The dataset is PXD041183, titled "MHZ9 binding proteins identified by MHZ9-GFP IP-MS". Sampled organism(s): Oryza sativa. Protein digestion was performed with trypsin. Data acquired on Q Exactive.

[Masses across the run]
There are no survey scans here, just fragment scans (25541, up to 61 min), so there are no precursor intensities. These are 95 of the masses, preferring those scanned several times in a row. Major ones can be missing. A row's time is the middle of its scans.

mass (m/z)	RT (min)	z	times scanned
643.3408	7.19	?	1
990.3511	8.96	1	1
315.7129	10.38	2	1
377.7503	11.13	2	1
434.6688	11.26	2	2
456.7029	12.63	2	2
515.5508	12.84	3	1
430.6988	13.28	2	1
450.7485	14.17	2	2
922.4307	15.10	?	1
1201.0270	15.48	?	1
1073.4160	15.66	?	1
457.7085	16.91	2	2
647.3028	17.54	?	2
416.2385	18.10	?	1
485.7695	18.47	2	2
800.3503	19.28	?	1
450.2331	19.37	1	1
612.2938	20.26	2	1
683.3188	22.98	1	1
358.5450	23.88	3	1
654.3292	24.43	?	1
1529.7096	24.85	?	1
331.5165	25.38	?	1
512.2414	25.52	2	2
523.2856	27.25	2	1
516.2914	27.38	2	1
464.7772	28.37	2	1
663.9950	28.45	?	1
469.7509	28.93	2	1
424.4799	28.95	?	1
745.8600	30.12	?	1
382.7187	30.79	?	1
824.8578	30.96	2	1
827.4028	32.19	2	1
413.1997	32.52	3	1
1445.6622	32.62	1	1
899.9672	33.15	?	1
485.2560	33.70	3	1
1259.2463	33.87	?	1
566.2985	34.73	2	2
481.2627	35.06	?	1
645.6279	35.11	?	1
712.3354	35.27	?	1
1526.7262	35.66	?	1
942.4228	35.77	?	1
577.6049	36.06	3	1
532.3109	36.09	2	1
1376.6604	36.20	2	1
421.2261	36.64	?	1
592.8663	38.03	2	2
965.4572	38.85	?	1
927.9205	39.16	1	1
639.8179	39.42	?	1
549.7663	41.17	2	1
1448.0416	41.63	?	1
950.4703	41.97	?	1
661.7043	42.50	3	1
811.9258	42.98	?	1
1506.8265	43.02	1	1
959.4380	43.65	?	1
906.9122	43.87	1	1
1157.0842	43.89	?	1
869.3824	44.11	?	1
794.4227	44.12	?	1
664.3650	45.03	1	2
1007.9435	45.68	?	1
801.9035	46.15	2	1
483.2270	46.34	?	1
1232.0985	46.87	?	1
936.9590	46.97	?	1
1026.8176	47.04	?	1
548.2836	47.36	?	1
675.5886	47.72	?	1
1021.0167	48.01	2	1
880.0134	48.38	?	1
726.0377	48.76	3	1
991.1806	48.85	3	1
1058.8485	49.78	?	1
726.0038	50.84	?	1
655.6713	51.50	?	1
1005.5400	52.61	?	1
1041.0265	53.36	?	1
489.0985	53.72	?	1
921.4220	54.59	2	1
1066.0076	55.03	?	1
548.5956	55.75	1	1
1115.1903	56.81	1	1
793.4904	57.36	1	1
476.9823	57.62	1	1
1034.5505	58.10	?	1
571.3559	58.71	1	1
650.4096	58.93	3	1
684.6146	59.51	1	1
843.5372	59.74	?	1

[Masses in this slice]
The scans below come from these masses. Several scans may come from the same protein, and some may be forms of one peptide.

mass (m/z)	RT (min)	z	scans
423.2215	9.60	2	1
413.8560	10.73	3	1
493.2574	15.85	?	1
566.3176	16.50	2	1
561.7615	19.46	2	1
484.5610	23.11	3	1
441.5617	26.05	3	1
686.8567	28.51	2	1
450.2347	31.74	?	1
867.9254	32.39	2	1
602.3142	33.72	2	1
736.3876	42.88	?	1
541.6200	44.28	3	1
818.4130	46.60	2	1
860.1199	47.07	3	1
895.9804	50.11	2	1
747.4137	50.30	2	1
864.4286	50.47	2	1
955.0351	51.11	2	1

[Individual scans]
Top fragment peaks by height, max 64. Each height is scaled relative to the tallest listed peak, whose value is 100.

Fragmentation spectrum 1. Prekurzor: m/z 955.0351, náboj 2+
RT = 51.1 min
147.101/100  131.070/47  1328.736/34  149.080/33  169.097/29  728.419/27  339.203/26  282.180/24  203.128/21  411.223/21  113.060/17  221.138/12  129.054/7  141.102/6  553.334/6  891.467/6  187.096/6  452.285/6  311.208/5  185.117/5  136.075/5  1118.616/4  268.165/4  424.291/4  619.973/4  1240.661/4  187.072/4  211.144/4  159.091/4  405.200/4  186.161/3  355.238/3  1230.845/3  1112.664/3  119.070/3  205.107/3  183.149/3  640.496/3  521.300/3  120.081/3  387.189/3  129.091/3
Leading candidate: GLPALEPLQVYPIIEEK (firm, 99%)
Source protein: Os03g0332700 protein (Os03g0332700, A0A8J8YGB8)
Fragment ions: 405.20 y3; 728.42 y6; 891.47 y7; 1118.62 y9; 1328.74 y11; 268.17 b3; 339.20 b4; 452.29 b5; 387.19 y3-H2O; 311.21 a4; 424.29 a5; 282.18 internal LPA; 411.22 internal PALE; 136.08 imm Y

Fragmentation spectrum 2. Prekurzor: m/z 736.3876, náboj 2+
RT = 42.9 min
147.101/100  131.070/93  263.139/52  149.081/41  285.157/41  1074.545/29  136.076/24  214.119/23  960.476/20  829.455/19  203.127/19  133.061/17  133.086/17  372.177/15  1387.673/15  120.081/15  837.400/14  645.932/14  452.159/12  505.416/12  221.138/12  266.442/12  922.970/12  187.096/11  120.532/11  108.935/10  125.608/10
Leading candidate: VNALNMNAEILNR (good, 90%)
Source protein: Os03g0332700 protein (Os03g0332700, A0A8J8YGB8)
Fragment ions: 829.46 y7; 1074.55 y9; 214.12 b2; 285.16 b3

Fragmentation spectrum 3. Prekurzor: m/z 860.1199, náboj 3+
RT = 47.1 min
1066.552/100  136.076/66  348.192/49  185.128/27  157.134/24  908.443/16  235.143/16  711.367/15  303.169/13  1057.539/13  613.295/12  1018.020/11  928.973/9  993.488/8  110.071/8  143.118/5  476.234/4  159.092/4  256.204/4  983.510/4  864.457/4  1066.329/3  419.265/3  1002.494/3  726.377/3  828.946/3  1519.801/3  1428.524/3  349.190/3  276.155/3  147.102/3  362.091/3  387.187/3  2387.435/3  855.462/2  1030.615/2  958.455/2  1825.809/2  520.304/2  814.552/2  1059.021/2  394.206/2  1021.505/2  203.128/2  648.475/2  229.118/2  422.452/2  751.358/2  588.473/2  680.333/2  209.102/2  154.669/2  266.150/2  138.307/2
Leading candidate: AIYVPPAQQGTIDLQSGILHAEEK (tentative, 45%) or AIYVPPAQQGTIDIQSGILHAEEK (tentative, 45%)
Source protein: OSJNBa0027P08.4 protein (Os04g0444600, A3AU72)
Fragment ions (top candidate): 276.16 y2; 476.23 y4; 613.30 y5; 726.38 y6; 983.51 y9; 1018.02 y19^2+; 1066.55 y20^2+; 185.13 b2; 348.19 b3; 387.19 y3-H2O; 1057.54 y20-H2O^2+; 157.13 a2; 209.10 internal HA; 229.12 internal ID; 266.15 internal PPA; 394.21 internal PPAQ; 110.07 imm H; 136.08 imm Y

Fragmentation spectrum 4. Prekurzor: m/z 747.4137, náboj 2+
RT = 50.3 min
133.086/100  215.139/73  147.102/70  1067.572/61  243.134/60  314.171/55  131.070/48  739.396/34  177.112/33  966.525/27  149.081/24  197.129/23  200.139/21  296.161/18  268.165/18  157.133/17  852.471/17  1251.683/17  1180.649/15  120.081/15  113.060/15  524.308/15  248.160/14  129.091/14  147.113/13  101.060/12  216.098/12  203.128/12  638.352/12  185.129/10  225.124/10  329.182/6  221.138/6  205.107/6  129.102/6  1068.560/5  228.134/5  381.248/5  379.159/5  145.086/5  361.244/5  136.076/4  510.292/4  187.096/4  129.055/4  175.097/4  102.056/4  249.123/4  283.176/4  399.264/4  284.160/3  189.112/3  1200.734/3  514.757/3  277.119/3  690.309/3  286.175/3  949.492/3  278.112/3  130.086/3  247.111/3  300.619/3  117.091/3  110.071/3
Leading candidate: ELAITNLTNYLTK (firm, 99%)
Source protein: OSJNBa0027P08.4 protein (Os04g0444600, A3AU72)
Fragment ions: 147.11 y1; 248.16 y2; 361.24 y3; 524.31 y4; 638.35 y5; 739.40 y6; 966.53 y8; 1067.57 y9; 1180.65 y10; 1251.68 y11; 243.13 b2; 314.17 b3; 129.10 y1-H2O; 130.09 y1-NH3; 949.49 y8-NH3; 225.12 b2-H2O; 296.16 b3-H2O; 510.29 b5-H2O; 102.06 a1; 215.14 a2; 286.18 a3; 157.13 internal LA-CO; 185.13 internal LA; 200.14 internal NL-CO; 216.10 internal TN; 228.13 internal NL; 278.11 internal NY; 329.18 internal ITN; 379.16 internal TNY; 136.08 imm Y

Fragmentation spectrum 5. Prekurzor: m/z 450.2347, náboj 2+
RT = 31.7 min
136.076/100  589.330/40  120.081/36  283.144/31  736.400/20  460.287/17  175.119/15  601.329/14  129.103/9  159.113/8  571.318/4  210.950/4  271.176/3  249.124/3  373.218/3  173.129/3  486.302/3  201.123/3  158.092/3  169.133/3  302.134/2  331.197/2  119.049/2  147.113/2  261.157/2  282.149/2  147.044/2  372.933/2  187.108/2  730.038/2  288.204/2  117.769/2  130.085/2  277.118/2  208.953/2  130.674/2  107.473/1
Leading candidate: YFETALR (good, 90%)
Source protein: OSJNBa0027P08.4 protein (Os04g0444600, A3AU72)
Fragment ions: 175.12 y1; 288.20 y2; 460.29 y4; 589.33 y5; 736.40 y6; 158.09 y1-NH3; 271.18 y2-NH3; 571.32 y5-H2O; 283.14 a2; 249.12 internal FE-CO; 277.12 internal FE; 302.13 internal ETA; 120.08 imm F; 136.08 imm Y

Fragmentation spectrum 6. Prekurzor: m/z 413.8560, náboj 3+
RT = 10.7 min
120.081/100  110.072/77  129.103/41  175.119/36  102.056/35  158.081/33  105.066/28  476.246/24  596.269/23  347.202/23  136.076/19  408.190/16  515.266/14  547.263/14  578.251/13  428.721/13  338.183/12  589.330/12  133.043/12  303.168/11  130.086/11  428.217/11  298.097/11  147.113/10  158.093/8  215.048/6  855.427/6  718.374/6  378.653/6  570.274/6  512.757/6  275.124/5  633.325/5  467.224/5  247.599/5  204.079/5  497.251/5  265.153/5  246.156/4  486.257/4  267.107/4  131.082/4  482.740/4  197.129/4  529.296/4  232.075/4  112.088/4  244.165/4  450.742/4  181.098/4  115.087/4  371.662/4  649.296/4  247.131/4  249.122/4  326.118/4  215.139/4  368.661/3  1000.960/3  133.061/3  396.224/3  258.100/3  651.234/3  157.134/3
Leading candidate: SC(+57.02)HHELETAR (firm, 99%)
Source protein: Xylose isomerase (Os07g0669100, Q8H3Q7)
Fragment ions: 175.12 y1; 246.16 y2; 347.20 y3; 476.25 y4; 589.33 y5; 718.37 y6; 855.43 y7; 428.22 y7^2+; 651.23 b5; 326.12 b5^2+; 158.09 y1-NH3; 102.06 imm E; 110.07 imm H; 112.09 imm R-NH3; 133.04 imm C(cam)

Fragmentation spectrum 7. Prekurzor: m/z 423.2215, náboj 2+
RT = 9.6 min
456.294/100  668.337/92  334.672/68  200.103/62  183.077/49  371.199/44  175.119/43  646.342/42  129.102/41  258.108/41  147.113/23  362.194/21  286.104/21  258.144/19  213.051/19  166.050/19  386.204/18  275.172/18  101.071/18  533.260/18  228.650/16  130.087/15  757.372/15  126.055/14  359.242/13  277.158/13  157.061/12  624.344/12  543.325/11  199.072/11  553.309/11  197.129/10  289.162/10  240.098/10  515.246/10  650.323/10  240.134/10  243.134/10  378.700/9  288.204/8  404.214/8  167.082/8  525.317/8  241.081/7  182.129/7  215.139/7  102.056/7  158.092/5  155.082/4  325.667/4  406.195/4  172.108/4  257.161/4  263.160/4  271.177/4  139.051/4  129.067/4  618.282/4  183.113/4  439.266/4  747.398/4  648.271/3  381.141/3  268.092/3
Leading candidate: AQIEEQK (good, 95%)
Source protein: Nascent polypeptide associated complex alpha chain (Os05g0373700, Q6I5P5)
Fragment ions: 147.11 y1; 275.17 y2; 404.21 y3; 533.26 y4; 646.34 y5; 200.10 b2; 129.10 y1-H2O; 130.09 y1-NH3; 257.16 y2-H2O; 258.14 y2-NH3; 386.20 y3-H2O; 515.25 y4-H2O; 757.37 y6-NH3; 378.70 y6-H2O^2+; 183.08 b2-NH3; 172.11 a2; 101.07 imm Q; 102.06 imm E

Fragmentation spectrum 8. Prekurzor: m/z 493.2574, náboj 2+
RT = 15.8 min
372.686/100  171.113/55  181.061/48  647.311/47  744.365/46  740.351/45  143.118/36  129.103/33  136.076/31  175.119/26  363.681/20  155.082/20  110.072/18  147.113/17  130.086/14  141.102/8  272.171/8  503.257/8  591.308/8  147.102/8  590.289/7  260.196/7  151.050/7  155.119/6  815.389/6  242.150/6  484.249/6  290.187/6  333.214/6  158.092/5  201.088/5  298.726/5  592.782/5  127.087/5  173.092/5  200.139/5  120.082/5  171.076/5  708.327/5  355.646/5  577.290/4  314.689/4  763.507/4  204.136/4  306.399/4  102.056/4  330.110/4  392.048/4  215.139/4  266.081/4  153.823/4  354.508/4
Leading candidate: GLAPGSGEAAR (firm, 99%)
Source protein: Complex 1 LYR protein domain-containing protein (OsJ_18248, B9FHG8)
Fragment ions: 175.12 y1; 503.26 y5; 590.29 y6; 647.31 y7; 744.37 y8; 372.69 y8^2+; 171.11 b2; 242.15 b3; 740.35 b9; 158.09 y1-NH3; 363.68 y8-H2O^2+; 143.12 a2; 484.25 precursor-H2O^2+; 127.09 internal PG-CO; 155.08 internal PG; 173.09 internal EA-CO; 201.09 internal EA; 102.06 imm E

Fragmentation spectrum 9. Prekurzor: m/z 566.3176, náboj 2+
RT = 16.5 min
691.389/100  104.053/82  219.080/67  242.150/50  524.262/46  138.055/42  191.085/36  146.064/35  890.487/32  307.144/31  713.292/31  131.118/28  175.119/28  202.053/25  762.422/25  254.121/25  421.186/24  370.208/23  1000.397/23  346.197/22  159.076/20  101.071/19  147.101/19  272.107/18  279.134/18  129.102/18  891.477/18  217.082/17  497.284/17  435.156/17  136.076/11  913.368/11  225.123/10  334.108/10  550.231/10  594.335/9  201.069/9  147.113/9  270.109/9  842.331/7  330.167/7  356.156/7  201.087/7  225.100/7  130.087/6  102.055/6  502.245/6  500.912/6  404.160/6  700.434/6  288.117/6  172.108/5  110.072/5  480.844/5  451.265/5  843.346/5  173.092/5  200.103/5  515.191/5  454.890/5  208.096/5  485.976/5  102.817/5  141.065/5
Leading candidate: LQQAPPPPQR (firm, 99%)
Source protein: DNA/RNA-binding protein Alba-like domain-containing protein (OsJ_12481, B9FBN9)
Fragment ions: 175.12 y1; 497.28 y4; 594.34 y5; 691.39 y6; 346.20 y6^2+; 762.42 y7; 890.49 y8; 242.15 b2; 370.21 b3; 225.12 b2-NH3; 101.07 imm Q

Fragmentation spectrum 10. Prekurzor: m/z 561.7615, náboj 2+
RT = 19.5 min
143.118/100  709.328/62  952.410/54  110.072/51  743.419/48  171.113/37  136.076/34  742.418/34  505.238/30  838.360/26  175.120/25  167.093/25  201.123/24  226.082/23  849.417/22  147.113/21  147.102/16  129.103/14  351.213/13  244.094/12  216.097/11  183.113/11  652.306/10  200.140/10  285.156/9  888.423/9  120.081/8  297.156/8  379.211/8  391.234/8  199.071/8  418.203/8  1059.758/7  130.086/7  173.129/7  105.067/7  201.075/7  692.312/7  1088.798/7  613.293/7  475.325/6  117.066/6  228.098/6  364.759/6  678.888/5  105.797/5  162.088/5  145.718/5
Leading candidate: AVNEGFSGGER (firm, 99%)
Source protein: Os03g0332700 protein (Os03g0332700, A0A8J8YGB8)
Fragment ions: 175.12 y1; 418.20 y4; 505.24 y5; 652.31 y6; 709.33 y7; 838.36 y8; 952.41 y9; 171.11 b2; 285.16 b3; 692.31 y7-NH3; 143.12 a2; 216.10 internal NE-CO; 226.08 internal NE-H2O; 244.09 internal NE; 120.08 imm F

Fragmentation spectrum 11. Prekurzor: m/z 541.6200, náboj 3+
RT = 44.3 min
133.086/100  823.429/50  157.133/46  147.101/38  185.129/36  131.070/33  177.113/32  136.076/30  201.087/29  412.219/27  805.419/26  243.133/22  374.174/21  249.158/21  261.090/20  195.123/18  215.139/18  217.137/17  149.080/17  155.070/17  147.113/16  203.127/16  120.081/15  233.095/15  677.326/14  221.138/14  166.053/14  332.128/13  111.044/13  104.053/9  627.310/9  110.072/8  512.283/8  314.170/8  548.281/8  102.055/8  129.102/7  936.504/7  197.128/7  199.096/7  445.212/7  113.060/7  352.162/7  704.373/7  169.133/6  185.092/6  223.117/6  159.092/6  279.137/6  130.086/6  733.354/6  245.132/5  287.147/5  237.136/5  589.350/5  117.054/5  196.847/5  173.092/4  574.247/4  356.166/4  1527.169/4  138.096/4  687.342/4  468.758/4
Leading candidate: IAEMIELPVDHVEK (firm, 99%)
Source protein: OSJNBa0027P08.4 protein (Os04g0444600, A3AU72)
Fragment ions: 147.11 y1; 512.28 y4; 627.31 y5; 823.43 y7; 412.22 y7^2+; 468.76 y8^2+; 185.13 b2; 314.17 b3; 445.21 b4; 687.34 b6; 129.10 y1-H2O; 130.09 y1-NH3; 805.42 y7-H2O; 157.13 a2; 332.13 internal AEM; 352.16 internal VDH; 356.17 internal EMI-H2O; 374.17 internal EMI; 548.28 internal PVDHV; 677.33 internal PVDHVE; 102.06 imm E; 104.05 imm M; 110.07 imm H

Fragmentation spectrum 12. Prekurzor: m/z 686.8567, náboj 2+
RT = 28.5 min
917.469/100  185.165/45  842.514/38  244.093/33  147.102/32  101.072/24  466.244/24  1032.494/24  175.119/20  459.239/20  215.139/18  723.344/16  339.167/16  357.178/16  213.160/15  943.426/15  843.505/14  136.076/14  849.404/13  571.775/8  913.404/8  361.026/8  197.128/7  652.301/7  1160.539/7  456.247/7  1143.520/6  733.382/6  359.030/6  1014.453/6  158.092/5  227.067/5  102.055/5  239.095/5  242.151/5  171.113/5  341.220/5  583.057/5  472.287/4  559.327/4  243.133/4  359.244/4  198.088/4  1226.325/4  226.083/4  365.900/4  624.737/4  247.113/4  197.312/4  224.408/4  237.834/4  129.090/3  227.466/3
Leading candidate: VLQDPSSSAEALR (firm, 99%)
Source protein: OSJNBa0027P08.4 protein (Os04g0444600, A3AU72)
Fragment ions: 175.12 y1; 359.24 y3; 559.33 y5; 733.38 y7; 917.47 y9; 459.24 y9^2+; 1032.49 y10; 1160.54 y11; 213.16 b2; 341.22 b3; 456.25 b4; 158.09 y1-NH3; 1143.52 y11-NH3; 571.78 y11-H2O^2+; 185.17 a2; 242.15 internal LQ; 244.09 internal QD; 357.18 internal LQD; 101.07 imm Q; 102.06 imm E

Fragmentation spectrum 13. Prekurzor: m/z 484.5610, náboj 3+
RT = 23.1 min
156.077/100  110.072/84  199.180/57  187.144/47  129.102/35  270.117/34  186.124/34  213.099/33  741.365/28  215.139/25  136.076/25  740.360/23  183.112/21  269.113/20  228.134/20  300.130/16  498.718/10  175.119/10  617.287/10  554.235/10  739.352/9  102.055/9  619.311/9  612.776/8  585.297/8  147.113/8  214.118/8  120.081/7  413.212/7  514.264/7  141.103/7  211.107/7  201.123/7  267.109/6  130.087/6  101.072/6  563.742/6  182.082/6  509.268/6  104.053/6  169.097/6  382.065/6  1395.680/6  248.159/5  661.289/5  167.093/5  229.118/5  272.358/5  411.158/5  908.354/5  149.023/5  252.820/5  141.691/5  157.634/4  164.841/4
Leading candidate: INVEC(+57.02)NHATLSGH (firm, 99%)
Source protein: Xylose isomerase (Os07g0669100, Q8H3Q7)
Fragment ions: 156.08 y1; 213.10 y2; 300.13 y3; 413.21 y4; 514.26 y5; 585.30 y6; 498.72 y9^2+; 612.78 y11^2+; 228.13 b2; 554.24 y10-H2O^2+; 661.29 y12-NH3^2+; 211.11 b2-NH3; 102.06 imm E; 110.07 imm H

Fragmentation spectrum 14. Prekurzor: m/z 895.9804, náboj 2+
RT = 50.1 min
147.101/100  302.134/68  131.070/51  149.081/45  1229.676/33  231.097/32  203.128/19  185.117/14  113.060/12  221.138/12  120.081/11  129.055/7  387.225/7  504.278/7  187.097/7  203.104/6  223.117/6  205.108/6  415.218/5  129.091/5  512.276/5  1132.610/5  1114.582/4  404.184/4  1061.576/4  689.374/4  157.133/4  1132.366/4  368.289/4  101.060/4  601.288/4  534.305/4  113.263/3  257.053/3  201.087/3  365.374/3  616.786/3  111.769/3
Leading candidate: TEAIFPATLETISNVGK (good, 90%)
Source protein: OSJNBa0027P08.4 protein (Os04g0444600, A3AU72)
Fragment ions: 504.28 y5; 1061.58 y10; 1132.61 y11; 1229.68 y12; 231.10 b2; 302.13 b3; 415.22 b4; 203.10 a2; 387.23 a4; 120.08 imm F

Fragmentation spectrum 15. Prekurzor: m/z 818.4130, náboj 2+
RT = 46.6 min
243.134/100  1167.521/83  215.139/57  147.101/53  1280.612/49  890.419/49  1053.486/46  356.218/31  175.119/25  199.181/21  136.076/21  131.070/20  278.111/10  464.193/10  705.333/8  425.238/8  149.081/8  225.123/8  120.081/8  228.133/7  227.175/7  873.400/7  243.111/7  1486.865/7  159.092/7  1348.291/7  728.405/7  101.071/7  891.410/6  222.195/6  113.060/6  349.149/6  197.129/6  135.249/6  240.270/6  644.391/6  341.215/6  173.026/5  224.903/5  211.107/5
Leading candidate: ELILNYANQLC(+57.02)ER (firm, 99%)
Source protein: Aspartic proteinase (RAP, P42211)
Fragment ions: 175.12 y1; 464.19 y3; 705.33 y5; 890.42 y7; 1053.49 y8; 1167.52 y9; 1280.61 y10; 243.13 b2; 356.22 b3; 225.12 b2-H2O; 728.41 b6-H2O; 215.14 a2; 199.18 internal LI-CO; 227.18 internal LI; 228.13 internal LN; 243.11 internal NQ; 278.11 internal NY; 349.15 internal NYA; 101.07 imm Q; 136.08 imm Y

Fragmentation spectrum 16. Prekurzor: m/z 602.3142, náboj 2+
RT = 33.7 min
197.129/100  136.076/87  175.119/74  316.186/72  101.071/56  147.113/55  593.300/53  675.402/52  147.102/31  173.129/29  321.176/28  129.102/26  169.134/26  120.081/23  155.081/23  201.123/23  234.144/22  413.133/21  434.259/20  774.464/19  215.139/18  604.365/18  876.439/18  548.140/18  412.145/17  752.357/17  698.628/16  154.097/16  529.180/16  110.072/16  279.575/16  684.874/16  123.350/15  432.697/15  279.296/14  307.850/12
Leading candidate: QADDVAGIISSK (firm, 99%)
Source protein: OSJNBa0027P08.4 protein (Os04g0444600, A3AU72)
Fragment ions: 147.11 y1; 234.14 y2; 321.18 y3; 434.26 y4; 604.37 y6; 675.40 y7; 774.46 y8; 129.10 y1-H2O; 412.15 b4-H2O; 413.13 b4-NH3; 752.36 b8-H2O; 101.07 a1

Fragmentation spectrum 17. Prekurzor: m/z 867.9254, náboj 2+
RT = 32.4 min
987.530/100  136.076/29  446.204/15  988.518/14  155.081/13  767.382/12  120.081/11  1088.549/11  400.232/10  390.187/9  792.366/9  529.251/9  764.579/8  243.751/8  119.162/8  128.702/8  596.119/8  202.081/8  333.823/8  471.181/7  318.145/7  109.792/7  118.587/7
Leading candidate: NSPGYQTPVYVEQPR (tentative, 60%) or another sequence or form (tentative, 40%)
Source protein: DNA/RNA-binding protein Alba-like domain-containing protein (OsJ_12481, B9FBN9), if the peptide is right
Fragment ions: 400.23 y3; 987.53 y8; 767.38 y13^2+; 202.08 b2; 155.08 internal PG; 318.15 internal PGY; 446.20 internal PGYQ; 136.08 imm Y

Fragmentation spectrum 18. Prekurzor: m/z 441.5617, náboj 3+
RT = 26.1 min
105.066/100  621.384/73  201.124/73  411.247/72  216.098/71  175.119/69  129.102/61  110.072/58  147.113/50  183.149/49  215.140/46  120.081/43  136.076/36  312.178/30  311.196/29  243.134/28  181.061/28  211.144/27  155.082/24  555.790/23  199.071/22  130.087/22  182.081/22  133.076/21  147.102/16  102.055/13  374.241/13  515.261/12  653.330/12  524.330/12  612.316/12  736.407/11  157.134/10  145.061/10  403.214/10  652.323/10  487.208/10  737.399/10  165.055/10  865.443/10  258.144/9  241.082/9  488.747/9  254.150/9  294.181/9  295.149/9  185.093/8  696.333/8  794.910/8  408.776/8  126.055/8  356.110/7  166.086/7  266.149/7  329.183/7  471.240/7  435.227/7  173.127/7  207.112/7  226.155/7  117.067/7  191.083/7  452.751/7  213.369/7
Leading candidate: SQLEEDPIVHR (firm, 99%)
Source protein: OSJNBa0027P08.4 protein (Os04g0444600, A3AU72)
Fragment ions: 175.12 y1; 312.18 y2; 411.25 y3; 524.33 y4; 621.38 y5; 311.20 y5^2+; 736.41 y6; 216.10 b2; 329.18 b3; 295.15 y2-NH3; 488.75 y8-H2O^2+; 199.07 b2-NH3; 487.21 internal LEED; 102.06 imm E; 110.07 imm H

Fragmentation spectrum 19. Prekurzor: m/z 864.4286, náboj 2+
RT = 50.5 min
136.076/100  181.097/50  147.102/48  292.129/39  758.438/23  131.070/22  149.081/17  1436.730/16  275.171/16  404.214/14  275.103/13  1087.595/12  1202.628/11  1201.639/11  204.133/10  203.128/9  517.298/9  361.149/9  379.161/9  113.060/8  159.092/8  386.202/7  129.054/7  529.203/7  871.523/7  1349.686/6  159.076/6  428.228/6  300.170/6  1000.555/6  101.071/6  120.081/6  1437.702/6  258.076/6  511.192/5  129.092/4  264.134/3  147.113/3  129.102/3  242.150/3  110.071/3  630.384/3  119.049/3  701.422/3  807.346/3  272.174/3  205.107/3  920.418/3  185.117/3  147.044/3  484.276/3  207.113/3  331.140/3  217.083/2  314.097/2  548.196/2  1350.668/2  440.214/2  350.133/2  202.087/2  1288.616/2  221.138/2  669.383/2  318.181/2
Leading candidate: YQSFDSEIGALIEAGK (firm, 99%)
Source protein: Xylose isomerase (Os07g0669100, Q8H3Q7)
Fragment ions: 147.11 y1; 204.13 y2; 275.17 y3; 404.21 y4; 517.30 y5; 630.38 y6; 701.42 y7; 758.44 y8; 871.52 y9; 1000.56 y10; 1087.60 y11; 1202.63 y12; 1349.69 y13; 1436.73 y14; 292.13 b2; 379.16 b3; 129.10 y1-H2O; 386.20 y4-H2O; 275.10 b2-NH3; 361.15 b3-H2O; 264.13 a2; 217.08 internal SE; 242.15 internal IGA; 350.13 internal SFD; 101.07 imm Q; 120.08 imm F; 136.08 imm Y

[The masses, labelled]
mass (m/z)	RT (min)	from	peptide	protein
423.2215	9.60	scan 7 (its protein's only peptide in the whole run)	AQIEEQK	Nascent polypeptide associated complex alpha chain (Q6I5P5) (rests on one peptide)
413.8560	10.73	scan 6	SC(+57.02)HHELETAR	Xylose isomerase (Q8H3Q7)
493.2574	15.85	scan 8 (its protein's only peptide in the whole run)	GLAPGSGEAAR	Complex 1 LYR protein domain-containing protein (B9FHG8) (rests on one peptide)
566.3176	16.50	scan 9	LQQAPPPPQR	DNA/RNA-binding protein Alba-like domain-containing protein (B9FBN9)
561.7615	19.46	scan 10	AVNEGFSGGER	Os03g0332700 protein (A0A8J8YGB8)
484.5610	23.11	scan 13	INVEC(+57.02)NHATLSGH	Xylose isomerase (Q8H3Q7)
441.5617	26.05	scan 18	SQLEEDPIVHR	OSJNBa0027P08.4 protein (A3AU72)
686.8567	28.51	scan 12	VLQDPSSSAEALR	OSJNBa0027P08.4 protein (A3AU72)
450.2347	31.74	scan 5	YFETALR	OSJNBa0027P08.4 protein (A3AU72)
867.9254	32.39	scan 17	NSPGYQTPVYVEQPR (uncertain)	DNA/RNA-binding protein Alba-like domain-containing protein (B9FBN9), if the peptide is right
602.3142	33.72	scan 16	QADDVAGIISSK	OSJNBa0027P08.4 protein (A3AU72)
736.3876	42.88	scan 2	VNALNMNAEILNR	Os03g0332700 protein (A0A8J8YGB8)
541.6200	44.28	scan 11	IAEMIELPVDHVEK	OSJNBa0027P08.4 protein (A3AU72)
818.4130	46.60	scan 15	ELILNYANQLC(+57.02)ER	RAP
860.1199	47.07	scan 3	AIYVPPAQQGTIDLQSGILHAEEK (I or L uncertain)	OSJNBa0027P08.4 protein (A3AU72)
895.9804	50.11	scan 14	TEAIFPATLETISNVGK	OSJNBa0027P08.4 protein (A3AU72)
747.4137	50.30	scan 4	ELAITNLTNYLTK	OSJNBa0027P08.4 protein (A3AU72)
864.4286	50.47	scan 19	YQSFDSEIGALIEAGK	Xylose isomerase (Q8H3Q7)
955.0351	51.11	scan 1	GLPALEPLQVYPIIEEK	Os03g0332700 protein (A0A8J8YGB8)

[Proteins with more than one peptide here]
- Scans 1, 2 and 10: 3 peptides of Os03g0332700 protein (Os03g0332700, A0A8J8YGB8). These scans cover residues 175-215 of its 311 residues.
- Scans 3, 4, 5, 11, 12, 14, 16 and 18: 8 peptides of OSJNBa0027P08.4 protein (Os04g0444600, A3AU72). These scans cover residues 35-47, 50-62, 202-225, 265-276, 303-309, 313-323, 352-365 and 395-411 of its 425 residues.
- Scans 6, 13 and 19: 3 peptides of Xylose isomerase (Os07g0669100, Q8H3Q7). These scans cover residues 308-330 and 430-445 of its 479 residues.